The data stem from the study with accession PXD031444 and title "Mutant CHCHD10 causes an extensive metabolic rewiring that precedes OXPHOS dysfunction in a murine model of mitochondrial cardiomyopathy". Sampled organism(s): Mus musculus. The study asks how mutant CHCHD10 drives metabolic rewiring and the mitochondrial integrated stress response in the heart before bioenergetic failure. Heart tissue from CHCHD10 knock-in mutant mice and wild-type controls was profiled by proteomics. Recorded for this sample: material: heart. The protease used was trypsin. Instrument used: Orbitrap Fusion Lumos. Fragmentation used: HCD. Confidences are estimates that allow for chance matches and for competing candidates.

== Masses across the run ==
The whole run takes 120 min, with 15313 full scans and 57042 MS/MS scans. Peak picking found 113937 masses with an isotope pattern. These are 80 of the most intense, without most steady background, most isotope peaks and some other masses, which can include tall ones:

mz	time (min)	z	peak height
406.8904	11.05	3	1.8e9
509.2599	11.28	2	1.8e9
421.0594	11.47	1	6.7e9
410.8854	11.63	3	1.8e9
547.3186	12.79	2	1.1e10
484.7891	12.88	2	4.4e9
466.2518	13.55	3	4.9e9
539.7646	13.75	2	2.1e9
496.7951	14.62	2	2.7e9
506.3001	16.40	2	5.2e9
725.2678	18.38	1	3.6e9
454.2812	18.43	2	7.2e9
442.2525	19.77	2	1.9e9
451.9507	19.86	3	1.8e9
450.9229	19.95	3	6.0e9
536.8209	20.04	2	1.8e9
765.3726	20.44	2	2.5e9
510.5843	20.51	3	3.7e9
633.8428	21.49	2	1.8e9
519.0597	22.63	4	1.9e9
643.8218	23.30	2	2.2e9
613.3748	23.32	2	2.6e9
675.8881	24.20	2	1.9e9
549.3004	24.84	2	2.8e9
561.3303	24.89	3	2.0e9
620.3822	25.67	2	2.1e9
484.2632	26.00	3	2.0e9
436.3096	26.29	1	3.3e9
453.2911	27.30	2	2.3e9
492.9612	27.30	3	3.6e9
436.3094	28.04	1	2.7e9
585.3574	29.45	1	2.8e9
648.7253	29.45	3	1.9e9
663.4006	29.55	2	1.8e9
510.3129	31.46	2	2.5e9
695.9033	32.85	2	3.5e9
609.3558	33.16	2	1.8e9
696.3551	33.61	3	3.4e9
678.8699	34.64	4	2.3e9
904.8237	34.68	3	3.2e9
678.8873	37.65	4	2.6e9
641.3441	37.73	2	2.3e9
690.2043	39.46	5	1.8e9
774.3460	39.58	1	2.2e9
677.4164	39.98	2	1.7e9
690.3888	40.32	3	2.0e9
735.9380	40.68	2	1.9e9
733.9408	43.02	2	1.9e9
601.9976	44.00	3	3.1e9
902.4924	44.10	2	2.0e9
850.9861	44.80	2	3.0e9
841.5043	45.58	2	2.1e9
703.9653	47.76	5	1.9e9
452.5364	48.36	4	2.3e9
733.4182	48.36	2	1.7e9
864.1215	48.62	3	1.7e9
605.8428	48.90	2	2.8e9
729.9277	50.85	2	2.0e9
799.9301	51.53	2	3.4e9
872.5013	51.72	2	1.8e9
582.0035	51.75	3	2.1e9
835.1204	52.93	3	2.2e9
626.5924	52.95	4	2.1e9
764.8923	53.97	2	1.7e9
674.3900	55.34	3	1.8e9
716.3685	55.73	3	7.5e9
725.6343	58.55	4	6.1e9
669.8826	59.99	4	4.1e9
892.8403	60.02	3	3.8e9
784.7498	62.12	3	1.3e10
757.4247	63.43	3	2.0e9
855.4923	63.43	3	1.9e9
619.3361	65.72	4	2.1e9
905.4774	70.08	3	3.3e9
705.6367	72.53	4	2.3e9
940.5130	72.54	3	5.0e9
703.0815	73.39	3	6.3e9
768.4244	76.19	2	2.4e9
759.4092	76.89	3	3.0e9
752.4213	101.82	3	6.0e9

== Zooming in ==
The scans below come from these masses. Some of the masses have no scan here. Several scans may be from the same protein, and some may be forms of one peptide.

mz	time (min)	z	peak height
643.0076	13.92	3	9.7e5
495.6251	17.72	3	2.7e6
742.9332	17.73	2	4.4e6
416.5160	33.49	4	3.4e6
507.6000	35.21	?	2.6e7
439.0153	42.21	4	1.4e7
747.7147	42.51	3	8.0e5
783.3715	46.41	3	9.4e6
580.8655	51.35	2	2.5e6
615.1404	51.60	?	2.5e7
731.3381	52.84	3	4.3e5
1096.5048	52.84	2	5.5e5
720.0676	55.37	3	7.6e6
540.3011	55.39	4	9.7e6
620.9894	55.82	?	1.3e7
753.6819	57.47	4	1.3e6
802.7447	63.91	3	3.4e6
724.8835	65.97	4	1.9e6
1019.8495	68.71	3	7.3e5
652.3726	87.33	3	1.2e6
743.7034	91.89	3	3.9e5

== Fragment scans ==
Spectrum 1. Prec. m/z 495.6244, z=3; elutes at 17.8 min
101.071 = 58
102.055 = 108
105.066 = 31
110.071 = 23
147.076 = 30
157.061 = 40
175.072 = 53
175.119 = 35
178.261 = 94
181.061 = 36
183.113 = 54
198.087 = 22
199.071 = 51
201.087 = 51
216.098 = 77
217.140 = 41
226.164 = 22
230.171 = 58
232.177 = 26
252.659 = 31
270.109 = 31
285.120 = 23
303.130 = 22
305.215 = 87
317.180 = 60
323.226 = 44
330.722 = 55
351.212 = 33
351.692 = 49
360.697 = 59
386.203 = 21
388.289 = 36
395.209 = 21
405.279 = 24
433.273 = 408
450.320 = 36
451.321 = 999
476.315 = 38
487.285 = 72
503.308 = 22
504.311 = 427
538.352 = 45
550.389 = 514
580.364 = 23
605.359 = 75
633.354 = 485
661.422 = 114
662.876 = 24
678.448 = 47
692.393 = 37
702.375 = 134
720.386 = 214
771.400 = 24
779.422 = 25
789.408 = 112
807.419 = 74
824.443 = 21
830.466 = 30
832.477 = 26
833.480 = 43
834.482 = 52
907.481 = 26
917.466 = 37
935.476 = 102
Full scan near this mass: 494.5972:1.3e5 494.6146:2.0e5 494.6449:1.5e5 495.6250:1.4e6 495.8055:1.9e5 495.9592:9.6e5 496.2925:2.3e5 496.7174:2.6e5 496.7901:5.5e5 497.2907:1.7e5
Fragment annotation:
451.321 y1
226.164 y1²⁺
550.389 y2
678.448 y3
433.273 b1
504.311 b2
633.354 b3
720.386 b4
807.419 b5
935.476 b6
661.422 y3-NH3
487.285 b2-NH3
702.375 b4-H2O
789.408 b5-H2O
917.466 b6-H2O
405.279 a1
476.315 a2
605.359 a3
692.393 a4
779.422 a5
907.481 a6
147.076 internal-SS-CO
157.061 internal-SS-H2O
175.072 internal-SS
198.087 internal-SQ-H2O
201.087 internal-AE
216.098 internal-SQ
285.120 internal-SSQ-H2O
303.130 internal-SSQ
101.071 imm(Q)
102.055 imm(E)
305.215 whole tag
Proposed peptides:
1. [+304.2071]-QAESSQVK[+304.2071] (0.99)

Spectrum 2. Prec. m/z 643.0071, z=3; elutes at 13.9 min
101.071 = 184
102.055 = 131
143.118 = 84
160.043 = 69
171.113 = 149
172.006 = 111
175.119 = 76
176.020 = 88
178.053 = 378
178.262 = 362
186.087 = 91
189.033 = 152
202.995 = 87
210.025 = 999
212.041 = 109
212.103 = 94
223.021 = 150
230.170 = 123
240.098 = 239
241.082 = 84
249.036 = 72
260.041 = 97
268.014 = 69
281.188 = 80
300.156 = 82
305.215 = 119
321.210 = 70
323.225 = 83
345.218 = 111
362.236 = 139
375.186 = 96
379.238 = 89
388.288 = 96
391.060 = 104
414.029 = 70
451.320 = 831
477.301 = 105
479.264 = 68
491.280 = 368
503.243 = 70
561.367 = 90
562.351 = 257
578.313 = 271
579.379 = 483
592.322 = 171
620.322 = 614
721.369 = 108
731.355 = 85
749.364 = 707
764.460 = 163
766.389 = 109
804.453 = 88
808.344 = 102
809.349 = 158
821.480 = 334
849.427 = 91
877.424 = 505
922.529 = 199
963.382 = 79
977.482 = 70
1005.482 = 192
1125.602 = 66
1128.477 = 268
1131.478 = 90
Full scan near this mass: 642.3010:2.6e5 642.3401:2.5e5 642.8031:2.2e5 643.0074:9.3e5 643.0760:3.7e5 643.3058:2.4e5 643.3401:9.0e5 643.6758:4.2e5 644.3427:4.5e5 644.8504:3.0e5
Fragment annotation:
451.320 y1
579.379 y2
764.460 y4
821.480 y5
922.529 y6
362.236 b1
491.280 b2
620.322 b3
749.364 b4
877.424 b5
1005.482 b6
561.367 y2-H2O
562.351 y2-NH3
804.453 y5-NH3
731.355 b4-H2O
592.322 a3
721.369 a4
849.427 a5
977.482 a6
186.087 internal-GQ
101.071 imm(Q)
102.055 imm(E)
305.215 whole tag
Proposed peptides:
1. [+304.2071]-GEEEQQTGGQQK[+304.2071] (0.99)

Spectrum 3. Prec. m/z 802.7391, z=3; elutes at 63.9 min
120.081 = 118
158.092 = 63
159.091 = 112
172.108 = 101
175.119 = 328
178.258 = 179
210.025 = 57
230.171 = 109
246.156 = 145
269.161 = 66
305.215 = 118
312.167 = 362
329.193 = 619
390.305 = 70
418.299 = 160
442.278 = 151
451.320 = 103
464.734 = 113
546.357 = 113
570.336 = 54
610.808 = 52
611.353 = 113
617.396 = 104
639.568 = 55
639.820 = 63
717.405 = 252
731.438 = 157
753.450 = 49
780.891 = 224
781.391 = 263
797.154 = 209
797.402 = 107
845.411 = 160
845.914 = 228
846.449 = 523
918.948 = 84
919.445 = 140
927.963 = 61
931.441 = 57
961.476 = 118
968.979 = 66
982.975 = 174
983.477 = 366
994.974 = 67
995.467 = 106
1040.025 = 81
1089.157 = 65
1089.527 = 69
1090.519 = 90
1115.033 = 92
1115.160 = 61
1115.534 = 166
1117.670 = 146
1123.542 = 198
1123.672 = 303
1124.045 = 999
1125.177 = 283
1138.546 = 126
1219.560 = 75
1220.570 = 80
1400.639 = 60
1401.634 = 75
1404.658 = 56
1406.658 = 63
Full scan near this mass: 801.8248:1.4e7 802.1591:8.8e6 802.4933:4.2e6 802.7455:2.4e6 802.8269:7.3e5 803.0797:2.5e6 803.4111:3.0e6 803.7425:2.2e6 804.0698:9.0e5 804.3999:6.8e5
Fragment annotation:
175.119 y1
329.193 y3
442.278 y4
570.336 y5
717.405 y6
846.449 y7
961.476 y8
1090.519 y9
1219.560 y10
994.974 y16²⁺
418.299 b1
546.357 b2
617.396 b3
731.438 b4
780.891 b10²⁺
845.411 b11²⁺
918.948 b12²⁺
982.975 b13²⁺
158.092 y1-NH3
312.167 y3-NH3
390.305 a1
120.081 imm(F)
159.091 imm(W)
305.215 whole tag
781.391 b10²⁺ isotope
845.914 b11²⁺ isotope
919.445 b12²⁺ isotope
983.477 b13²⁺ isotope
995.467 y16²⁺ isotope
1220.570 y10 isotope
Proposed peptides:
1. [+304.2071]-LQANWNREEDEFQIPGR (0.90)

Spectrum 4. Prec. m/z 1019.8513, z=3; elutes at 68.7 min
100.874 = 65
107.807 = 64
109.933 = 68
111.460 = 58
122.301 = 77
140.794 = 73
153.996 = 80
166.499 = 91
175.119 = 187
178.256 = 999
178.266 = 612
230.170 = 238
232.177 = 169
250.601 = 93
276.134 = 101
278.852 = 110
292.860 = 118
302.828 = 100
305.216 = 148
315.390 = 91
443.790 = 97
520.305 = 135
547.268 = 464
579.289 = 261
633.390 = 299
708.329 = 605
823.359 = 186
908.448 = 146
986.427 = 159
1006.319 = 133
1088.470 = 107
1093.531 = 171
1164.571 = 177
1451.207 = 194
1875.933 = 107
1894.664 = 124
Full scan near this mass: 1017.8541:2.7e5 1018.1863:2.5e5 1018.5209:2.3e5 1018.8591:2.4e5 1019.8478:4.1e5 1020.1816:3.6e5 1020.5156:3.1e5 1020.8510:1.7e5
Fragment annotation:
175.119 y1
579.289 y4
708.329 y5
823.359 y6
986.427 y7
520.305 b2
633.390 b3
908.448 b5
1093.531 b7
1164.571 b8
305.216 whole tag
Proposed peptides:
1. [+304.2071]-SQIC[+57.0215]DNAALYAQK[+304.2071]YDEEFQR (0.99)

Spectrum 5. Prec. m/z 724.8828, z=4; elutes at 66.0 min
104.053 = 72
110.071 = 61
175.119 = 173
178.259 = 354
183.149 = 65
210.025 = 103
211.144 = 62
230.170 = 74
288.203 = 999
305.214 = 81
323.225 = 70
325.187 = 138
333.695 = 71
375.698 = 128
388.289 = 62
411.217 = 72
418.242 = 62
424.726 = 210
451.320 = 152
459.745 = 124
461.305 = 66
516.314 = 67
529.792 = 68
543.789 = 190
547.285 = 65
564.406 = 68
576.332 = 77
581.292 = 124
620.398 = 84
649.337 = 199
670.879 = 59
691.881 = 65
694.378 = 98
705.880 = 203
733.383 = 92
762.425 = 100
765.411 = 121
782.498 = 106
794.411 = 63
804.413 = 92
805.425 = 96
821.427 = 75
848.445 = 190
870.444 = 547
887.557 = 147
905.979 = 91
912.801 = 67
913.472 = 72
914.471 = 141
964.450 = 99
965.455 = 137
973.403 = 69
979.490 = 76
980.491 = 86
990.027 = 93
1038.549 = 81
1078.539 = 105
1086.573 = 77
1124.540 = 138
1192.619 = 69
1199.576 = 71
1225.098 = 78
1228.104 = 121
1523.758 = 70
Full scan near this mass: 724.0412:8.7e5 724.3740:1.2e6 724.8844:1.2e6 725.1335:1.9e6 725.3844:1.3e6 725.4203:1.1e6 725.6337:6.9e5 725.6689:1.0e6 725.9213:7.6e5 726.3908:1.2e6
Fragment annotation:
175.119 y1
288.203 y2
516.314 y4
905.979 y15²⁺
990.027 y17²⁺
1038.549 y18²⁺
375.698 b3²⁺
821.427 b4
411.217 b4²⁺
459.745 b5²⁺
1086.573 b7
543.789 b7²⁺
649.337 b9²⁺
705.880 b10²⁺
762.425 b11²⁺
794.411 b18³⁺
870.444 b20³⁺
848.445 y14-H2O²⁺
325.187 internal-PNL
305.214 whole tag
Proposed peptides:
1. [+304.2071]-RC[+57.0215]EAPPAPNLLLTC[+57.0215]DRPDLDLR (0.90)
Another precursor seems to contribute: [+304.2071]-GVDSQGMLLC[+57.0215]ASVEGVSR/3 at m/z 723.71, with y4 418.242, b2 461.305, y5 547.285, b3 576.332, y7 733.383, y9 964.450, b7 979.490, b12 1523.758

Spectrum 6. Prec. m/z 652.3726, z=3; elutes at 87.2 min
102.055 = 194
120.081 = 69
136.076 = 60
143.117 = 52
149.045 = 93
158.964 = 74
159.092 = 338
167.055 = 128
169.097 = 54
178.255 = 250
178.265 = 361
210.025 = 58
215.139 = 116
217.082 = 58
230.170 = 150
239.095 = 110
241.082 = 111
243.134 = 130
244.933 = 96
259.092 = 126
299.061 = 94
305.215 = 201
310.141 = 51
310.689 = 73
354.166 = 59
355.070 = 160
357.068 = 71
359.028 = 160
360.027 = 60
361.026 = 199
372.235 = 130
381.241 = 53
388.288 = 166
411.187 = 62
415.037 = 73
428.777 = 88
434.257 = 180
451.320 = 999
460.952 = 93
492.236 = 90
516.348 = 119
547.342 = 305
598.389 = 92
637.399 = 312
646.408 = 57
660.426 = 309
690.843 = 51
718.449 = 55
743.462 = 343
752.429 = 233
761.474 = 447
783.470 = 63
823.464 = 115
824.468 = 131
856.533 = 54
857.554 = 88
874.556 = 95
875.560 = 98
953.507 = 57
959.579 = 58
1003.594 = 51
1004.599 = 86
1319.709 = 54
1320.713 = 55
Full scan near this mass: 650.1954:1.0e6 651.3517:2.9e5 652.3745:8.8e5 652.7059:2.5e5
Fragment annotation:
451.320 y1
637.399 y2
752.429 y3
823.464 y4
434.257 b1
547.342 b2
660.426 b3
761.474 b4
874.556 b5
1003.594 b6
310.689 y2-NH3²⁺
743.462 b4-H2O
215.139 internal-LT
241.082 internal-EE-H2O
243.134 internal-LE
259.092 internal-EE
102.055 imm(E)
159.092 imm(W)
305.215 whole tag
875.560 b5 isotope
Proposed peptides:
1. [+304.2071]-ELLTLEEADWK[+304.2071] (0.99)

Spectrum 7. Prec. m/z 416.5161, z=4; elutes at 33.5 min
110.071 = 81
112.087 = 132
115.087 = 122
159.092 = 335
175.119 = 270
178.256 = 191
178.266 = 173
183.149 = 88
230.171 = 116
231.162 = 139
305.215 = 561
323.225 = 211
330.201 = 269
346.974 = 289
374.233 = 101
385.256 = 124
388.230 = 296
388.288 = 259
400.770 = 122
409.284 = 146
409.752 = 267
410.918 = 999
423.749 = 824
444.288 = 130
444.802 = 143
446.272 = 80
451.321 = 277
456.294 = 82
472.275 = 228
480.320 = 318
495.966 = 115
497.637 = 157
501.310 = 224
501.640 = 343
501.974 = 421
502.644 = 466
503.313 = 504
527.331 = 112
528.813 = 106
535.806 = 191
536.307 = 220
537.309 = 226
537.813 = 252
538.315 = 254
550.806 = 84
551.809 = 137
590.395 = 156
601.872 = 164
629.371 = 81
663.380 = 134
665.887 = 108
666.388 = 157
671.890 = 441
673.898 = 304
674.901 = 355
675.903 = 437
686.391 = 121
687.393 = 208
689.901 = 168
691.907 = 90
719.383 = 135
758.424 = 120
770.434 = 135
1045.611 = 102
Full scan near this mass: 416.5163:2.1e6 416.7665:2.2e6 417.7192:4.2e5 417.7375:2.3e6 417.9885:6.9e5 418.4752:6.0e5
Fragment annotation:
451.321 y1
409.284 y4²⁺
444.802 y5²⁺
480.320 y6²⁺
601.872 y8²⁺
231.162 b1²⁺
388.230 b4²⁺
423.749 b5²⁺
472.275 b6²⁺
528.813 b7²⁺
590.395 y2-NH3
400.770 y4-NH3²⁺
501.310 b2-NH3
687.393 b3-NH3
758.424 b4-NH3
112.087 imm(R-NH3)
159.092 imm(W)
305.215 whole tag
Proposed peptides:
1. [+304.2071]-RGWAAPIRK[+304.2071] (0.99)

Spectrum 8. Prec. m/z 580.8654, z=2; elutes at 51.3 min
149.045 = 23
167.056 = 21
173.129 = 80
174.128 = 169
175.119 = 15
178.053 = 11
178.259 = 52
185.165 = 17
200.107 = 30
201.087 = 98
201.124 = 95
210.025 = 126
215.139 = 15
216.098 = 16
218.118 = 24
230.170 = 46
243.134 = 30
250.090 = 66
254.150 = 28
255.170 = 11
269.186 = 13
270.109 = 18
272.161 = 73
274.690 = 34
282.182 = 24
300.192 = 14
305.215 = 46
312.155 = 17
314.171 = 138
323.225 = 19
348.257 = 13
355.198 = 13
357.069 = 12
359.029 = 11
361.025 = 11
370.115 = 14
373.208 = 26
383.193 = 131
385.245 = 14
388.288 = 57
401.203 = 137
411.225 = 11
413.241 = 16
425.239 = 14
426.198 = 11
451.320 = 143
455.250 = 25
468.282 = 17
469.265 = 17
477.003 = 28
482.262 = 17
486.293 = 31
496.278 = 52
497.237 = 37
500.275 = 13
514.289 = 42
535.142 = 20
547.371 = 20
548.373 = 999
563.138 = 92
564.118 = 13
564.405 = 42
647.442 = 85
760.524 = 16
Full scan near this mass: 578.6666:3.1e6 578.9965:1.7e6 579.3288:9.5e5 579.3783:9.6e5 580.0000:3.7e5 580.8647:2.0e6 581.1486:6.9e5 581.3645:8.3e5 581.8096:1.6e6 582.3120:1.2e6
Fragment annotation:
451.320 y1
548.373 y2
647.442 y3
760.524 y4
201.124 b2
272.161 b3
401.203 b4
514.289 b5
254.150 b3-H2O
383.193 b4-H2O
496.278 b5-H2O
173.129 a2
373.208 a4
486.293 a5
201.087 internal-AE
215.139 internal-EL-CO
243.134 internal-EL
314.171 internal-IAE
413.241 internal-AELV
305.215 whole tag
Proposed peptides:
1. SIAELVPK[+304.2071] (0.99)

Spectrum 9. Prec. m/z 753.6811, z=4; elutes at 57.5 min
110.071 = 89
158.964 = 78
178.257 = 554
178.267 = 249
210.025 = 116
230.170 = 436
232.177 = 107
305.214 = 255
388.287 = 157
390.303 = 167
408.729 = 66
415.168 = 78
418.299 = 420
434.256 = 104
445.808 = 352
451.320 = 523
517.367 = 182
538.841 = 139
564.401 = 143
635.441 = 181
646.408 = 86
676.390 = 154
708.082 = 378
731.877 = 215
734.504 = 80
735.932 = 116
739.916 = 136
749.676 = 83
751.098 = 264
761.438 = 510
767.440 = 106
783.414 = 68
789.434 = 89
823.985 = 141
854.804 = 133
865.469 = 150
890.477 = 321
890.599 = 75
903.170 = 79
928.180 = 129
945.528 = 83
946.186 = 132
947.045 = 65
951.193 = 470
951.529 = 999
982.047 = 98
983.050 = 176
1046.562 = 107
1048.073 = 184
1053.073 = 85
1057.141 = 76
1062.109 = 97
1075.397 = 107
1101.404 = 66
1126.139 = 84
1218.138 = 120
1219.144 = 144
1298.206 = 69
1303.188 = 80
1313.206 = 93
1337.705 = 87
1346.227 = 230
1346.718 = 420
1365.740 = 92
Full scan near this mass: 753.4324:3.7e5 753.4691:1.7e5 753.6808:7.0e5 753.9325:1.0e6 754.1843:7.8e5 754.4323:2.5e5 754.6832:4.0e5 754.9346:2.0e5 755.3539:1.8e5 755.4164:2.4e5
Fragment annotation:
451.320 y1
564.401 y2
635.441 y3
734.504 y4
890.599 y5
445.808 y5²⁺
538.841 y7²⁺
1365.740 y9
739.916 y10²⁺
708.082 y13³⁺
1126.139 y14²⁺
751.098 y14³⁺
789.434 y15³⁺
865.469 y17³⁺
418.299 b1
517.367 b2
646.408 b3
761.438 b4
890.477 b5
767.440 b8²⁺
823.985 b9²⁺
390.303 a1
1046.562 internal-PNK[+304.2071]IC[+57.0215]E
305.214 whole tag
Proposed peptides:
1. [+304.2071]-IVEDEPNK[+304.2071]IC[+57.0215]EADRVAIK[+304.2071] (0.99)

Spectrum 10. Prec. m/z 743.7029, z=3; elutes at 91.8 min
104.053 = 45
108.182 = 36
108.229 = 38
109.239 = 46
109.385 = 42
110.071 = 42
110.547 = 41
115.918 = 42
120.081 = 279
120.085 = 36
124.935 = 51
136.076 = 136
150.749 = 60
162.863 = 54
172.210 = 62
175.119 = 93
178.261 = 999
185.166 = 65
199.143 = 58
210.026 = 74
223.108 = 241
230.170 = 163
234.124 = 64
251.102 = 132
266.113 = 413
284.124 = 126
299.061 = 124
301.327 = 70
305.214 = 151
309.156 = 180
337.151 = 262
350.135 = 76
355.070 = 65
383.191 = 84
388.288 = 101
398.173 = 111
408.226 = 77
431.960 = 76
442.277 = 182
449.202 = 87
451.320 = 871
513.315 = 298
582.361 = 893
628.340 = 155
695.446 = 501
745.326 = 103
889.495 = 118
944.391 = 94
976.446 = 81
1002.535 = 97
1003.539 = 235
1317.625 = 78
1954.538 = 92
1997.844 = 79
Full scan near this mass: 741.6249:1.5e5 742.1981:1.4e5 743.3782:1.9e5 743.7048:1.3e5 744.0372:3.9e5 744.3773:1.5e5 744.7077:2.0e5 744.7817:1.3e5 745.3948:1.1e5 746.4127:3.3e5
Fragment annotation: no ion series assigned
Proposed peptides: no reliable match

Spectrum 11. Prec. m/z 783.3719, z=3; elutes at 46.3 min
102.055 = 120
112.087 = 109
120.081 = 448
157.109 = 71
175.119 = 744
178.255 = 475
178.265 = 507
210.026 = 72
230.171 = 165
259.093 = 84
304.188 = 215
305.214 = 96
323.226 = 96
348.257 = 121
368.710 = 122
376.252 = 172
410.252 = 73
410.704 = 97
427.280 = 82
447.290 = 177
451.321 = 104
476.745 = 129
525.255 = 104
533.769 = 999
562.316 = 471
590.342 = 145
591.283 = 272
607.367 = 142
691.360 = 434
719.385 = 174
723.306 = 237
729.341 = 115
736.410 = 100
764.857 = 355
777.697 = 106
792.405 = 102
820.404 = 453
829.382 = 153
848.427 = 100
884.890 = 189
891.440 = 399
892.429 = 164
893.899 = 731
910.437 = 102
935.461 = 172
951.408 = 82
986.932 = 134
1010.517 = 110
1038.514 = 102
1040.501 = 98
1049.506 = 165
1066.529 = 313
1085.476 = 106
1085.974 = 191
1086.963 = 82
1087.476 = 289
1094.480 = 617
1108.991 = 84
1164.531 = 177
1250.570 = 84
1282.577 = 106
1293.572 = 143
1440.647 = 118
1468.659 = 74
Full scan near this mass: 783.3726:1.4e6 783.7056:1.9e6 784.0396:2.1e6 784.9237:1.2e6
Fragment annotation:
175.119 y1
607.367 y4
304.188 y4²⁺
736.410 y5
368.710 y5²⁺
476.745 y7²⁺
1066.529 y8
533.769 y8²⁺
591.283 y9²⁺
729.341 y11²⁺
764.857 y12²⁺
829.382 y13²⁺
893.899 y14²⁺
951.408 y15²⁺
986.932 y16²⁺
376.252 b1
447.290 b2
562.316 b3
691.360 b4
820.404 b5
891.440 b6
1038.514 b7
1282.577 b9
157.109 y1-H2O
427.280 y3-NH3
590.342 y4-NH3
719.385 y5-NH3
848.427 y6-NH3
935.461 y7-NH3
1049.506 y8-NH3
525.255 y8-NH3²⁺
1164.531 y9-NH3
1293.572 y10-NH3
1440.647 y11-NH3
884.890 y14-H2O²⁺
348.257 a1
792.405 a5
1010.517 a7
777.697 parent-NH3³⁺
259.093 internal-EE
102.055 imm(E)
112.087 imm(R-NH3)
120.081 imm(F)
305.214 whole tag
Proposed peptides:
1. [+304.2071]-AADEEAFEDNSEEYIRR (0.99)

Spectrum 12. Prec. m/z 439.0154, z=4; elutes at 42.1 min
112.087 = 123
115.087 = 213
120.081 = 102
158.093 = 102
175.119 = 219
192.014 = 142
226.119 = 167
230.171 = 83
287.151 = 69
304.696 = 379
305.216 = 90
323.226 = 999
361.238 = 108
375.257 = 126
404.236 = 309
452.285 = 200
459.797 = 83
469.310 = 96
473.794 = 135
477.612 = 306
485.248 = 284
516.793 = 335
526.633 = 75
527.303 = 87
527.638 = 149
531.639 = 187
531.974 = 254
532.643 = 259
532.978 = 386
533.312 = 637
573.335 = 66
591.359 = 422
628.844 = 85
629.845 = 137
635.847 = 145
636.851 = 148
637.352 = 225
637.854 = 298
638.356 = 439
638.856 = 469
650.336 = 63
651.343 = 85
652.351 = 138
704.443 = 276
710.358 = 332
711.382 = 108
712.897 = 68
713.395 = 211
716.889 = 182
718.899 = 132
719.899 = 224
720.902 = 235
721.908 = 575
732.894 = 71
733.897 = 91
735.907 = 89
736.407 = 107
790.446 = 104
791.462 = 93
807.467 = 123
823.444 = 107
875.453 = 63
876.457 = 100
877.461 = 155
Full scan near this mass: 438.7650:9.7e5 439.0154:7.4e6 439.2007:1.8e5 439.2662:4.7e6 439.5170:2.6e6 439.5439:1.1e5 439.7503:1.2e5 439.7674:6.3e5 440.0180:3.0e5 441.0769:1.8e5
Fragment annotation: no ion series assigned
Proposed peptides: none found

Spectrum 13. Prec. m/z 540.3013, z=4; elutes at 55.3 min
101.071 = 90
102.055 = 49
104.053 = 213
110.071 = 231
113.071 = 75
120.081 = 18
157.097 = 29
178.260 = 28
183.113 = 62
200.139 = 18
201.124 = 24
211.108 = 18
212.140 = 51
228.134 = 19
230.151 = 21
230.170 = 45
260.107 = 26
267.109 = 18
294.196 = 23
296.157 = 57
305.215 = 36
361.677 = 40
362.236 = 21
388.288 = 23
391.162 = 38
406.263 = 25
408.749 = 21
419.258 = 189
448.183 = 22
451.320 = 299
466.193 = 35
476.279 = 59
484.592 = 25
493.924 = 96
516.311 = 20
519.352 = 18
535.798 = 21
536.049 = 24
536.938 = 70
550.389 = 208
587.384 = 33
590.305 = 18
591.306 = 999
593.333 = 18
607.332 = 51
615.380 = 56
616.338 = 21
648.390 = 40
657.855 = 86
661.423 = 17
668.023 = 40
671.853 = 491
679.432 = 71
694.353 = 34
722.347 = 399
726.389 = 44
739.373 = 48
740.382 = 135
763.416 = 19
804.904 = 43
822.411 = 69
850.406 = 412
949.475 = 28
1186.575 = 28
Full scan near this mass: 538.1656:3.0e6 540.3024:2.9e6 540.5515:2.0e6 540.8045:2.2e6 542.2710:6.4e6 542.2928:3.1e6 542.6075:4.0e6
Fragment annotation:
451.320 y1
550.389 y2
679.432 y3
408.749 y4²⁺
406.263 b1
519.352 b2
648.390 b3
763.416 b4
607.332 b7²⁺
671.853 b8²⁺
740.382 b9²⁺
493.924 b9³⁺
804.904 b10²⁺
536.938 b10³⁺
661.423 y3-H2O
535.798 parent-H2O⁴⁺
536.049 parent-NH3⁴⁺
102.055 imm(E)
110.071 imm(H)
120.081 imm(F)
305.215 whole tag
Proposed peptides:
1. [+304.2071]-TLEDRFFEHEVK[+304.2071] (0.99)

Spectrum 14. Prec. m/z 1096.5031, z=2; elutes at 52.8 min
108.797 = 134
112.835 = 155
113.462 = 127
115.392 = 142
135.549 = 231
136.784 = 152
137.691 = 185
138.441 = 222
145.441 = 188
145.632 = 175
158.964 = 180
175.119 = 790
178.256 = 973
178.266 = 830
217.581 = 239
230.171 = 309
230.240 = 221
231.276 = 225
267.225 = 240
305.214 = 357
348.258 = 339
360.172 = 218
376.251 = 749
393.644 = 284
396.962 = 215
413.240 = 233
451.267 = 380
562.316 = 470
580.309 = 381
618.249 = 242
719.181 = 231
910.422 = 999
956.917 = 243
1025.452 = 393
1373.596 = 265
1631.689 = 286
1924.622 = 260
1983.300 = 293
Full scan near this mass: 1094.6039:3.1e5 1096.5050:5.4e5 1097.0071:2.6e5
Compared with scan 11, the neutral mass is about 156.10 Da lighter. Recurring here: scan 11's b1, b3 and y1. Shifted by that mass: scan 11's y4 to 451.267 (y3 here), y5 to 580.309 (y4 here), y8 to 910.422 (y7 here).
Fragment annotation:
175.119 y1
451.267 y3
580.309 y4
910.422 y7
1025.452 y8
376.251 b1
562.316 b3
348.258 a1
305.214 whole tag
Proposed peptides:
1. [+304.2071]-AADEEAFEDNSEEYIR (0.90)

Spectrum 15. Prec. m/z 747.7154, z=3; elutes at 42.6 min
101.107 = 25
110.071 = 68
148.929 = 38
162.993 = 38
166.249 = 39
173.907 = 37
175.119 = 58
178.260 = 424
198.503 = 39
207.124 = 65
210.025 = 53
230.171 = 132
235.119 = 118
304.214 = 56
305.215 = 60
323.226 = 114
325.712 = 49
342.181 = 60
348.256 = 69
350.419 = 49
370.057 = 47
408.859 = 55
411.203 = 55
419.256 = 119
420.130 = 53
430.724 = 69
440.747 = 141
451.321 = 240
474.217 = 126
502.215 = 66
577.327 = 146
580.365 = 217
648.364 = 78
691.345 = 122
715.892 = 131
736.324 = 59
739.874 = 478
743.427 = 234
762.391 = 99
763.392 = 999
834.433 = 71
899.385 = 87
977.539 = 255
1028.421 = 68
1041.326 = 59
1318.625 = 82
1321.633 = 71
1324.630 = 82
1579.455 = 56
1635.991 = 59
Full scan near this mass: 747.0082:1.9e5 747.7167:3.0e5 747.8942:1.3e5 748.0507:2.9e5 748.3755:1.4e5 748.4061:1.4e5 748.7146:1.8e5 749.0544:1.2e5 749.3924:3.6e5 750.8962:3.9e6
Fragment annotation:
451.321 y1
580.365 y2
743.427 y3
440.747 y4²⁺
977.539 y5
691.345 y8²⁺
739.874 y9²⁺
419.256 b2
577.327 b4
648.364 b5
763.392 b6
207.124 internal-PH-CO
235.119 internal-PH
342.181 internal-PPF
502.215 internal-PPFC[+57.0215]
736.324 internal-PPFC[+57.0215]PH
110.071 imm(H)
305.215 whole tag
Proposed peptides:
1. [+304.2071]-GGGTADPPFC[+57.0215]PHYEK[+304.2071] (0.99)

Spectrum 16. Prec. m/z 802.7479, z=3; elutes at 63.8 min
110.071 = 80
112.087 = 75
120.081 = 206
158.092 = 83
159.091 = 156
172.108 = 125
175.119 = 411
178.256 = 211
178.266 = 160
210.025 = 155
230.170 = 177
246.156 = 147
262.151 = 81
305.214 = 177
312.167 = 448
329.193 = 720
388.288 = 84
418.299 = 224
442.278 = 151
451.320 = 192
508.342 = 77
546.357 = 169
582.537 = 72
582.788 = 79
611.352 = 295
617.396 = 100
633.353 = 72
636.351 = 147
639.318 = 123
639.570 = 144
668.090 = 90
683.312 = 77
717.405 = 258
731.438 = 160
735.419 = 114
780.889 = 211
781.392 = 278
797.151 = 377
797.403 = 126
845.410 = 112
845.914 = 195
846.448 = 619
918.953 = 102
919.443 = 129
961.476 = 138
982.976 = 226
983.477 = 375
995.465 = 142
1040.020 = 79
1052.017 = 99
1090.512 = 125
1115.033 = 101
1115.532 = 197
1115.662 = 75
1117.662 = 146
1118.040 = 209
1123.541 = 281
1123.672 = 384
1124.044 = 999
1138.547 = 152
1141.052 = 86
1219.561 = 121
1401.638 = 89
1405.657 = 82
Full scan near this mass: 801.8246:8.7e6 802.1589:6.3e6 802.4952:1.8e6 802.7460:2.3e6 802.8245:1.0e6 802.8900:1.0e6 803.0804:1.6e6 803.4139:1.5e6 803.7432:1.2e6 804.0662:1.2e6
Same precursor as scan 3 and at about the same time. The peaks in common include that scan's y1, y3, y4, y6, y7, y8, y9 and y10.
Fragment annotation:
175.119 y1
329.193 y3
442.278 y4
717.405 y6
846.448 y7
961.476 y8
1090.512 y9
1219.561 y10
418.299 b1
546.357 b2
617.396 b3
731.438 b4
780.889 b10²⁺
845.410 b11²⁺
918.953 b12²⁺
982.976 b13²⁺
158.092 y1-NH3
312.167 y3-NH3
112.087 imm(R-NH3)
120.081 imm(F)
159.091 imm(W)
305.214 whole tag
781.392 b10²⁺ isotope
845.914 b11²⁺ isotope
983.477 b13²⁺ isotope
Proposed peptides:
1. [+304.2071]-LQANWNREEDEFQIPGR (0.99)

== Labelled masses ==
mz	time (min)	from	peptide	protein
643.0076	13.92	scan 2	[+304.2071]-GEEEQQTGGQQK[+304.2071]	Hdhd5
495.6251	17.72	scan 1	[+304.2071]-QAESSQVK[+304.2071]	Kininogen, LMW (Q7M084)
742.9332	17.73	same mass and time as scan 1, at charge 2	[+304.2071]-QAESSQVK[+304.2071]	Kininogen, LMW (Q7M084)
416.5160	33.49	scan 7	[+304.2071]-RGWAAPIRK[+304.2071]	Hdhd5
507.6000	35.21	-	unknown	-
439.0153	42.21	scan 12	unknown	-
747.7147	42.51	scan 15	[+304.2071]-GGGTADPPFC[+57.0215]PHYEK[+304.2071]	Efnb3
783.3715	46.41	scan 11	[+304.2071]-AADEEAFEDNSEEYIRR	Cse1l
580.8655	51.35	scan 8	SIAELVPK[+304.2071]	Atp6v0d1
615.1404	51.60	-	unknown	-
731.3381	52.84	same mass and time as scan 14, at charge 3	[+304.2071]-AADEEAFEDNSEEYIR	Cse1l
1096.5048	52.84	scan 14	[+304.2071]-AADEEAFEDNSEEYIR	Cse1l
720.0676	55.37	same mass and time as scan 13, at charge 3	[+304.2071]-TLEDRFFEHEVK[+304.2071]	Atp6v0d1
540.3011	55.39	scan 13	[+304.2071]-TLEDRFFEHEVK[+304.2071]	Atp6v0d1
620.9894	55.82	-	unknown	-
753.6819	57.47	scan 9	[+304.2071]-IVEDEPNK[+304.2071]IC[+57.0215]EADRVAIK[+304.2071]	Cse1l
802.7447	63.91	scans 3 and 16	[+304.2071]-LQANWNREEDEFQIPGR	Spart
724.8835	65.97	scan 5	[+304.2071]-RC[+57.0215]EAPPAPNLLLTC[+57.0215]DRPDLDLR	Efnb3
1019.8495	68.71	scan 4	[+304.2071]-SQIC[+57.0215]DNAALYAQK[+304.2071]YDEEFQR	Cse1l
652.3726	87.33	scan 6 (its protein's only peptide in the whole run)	[+304.2071]-ELLTLEEADWK[+304.2071]	Gpld1 (rests on one peptide)
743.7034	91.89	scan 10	unknown	-

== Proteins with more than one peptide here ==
- Scans 2 and 7: 2 peptides of Haloacid dehalogenase-like hydrolase domain-containing 5 (Hdhd5, Q91WM2). These scans cover residues 298-306 and 334-345 of its 419 residues.
- Scans 4, 9, 11 and 14: 4 peptides of Exportin-2 (Cse1l, Q9ERK4). These scans cover residues 76-93, 269-288 and 356-372 of its 971 residues.
- Scans 5 and 15: 2 peptides of Ephrin-B3 (Efnb3, O35393). These scans cover residues 91-112 and 299-313 of its 340 residues.
- Scans 8 and 13: 2 peptides of V-type proton ATPase subunit d 1 (Atp6v0d1, P51863). These scans cover residues 121-128 and 289-300 of its 351 residues.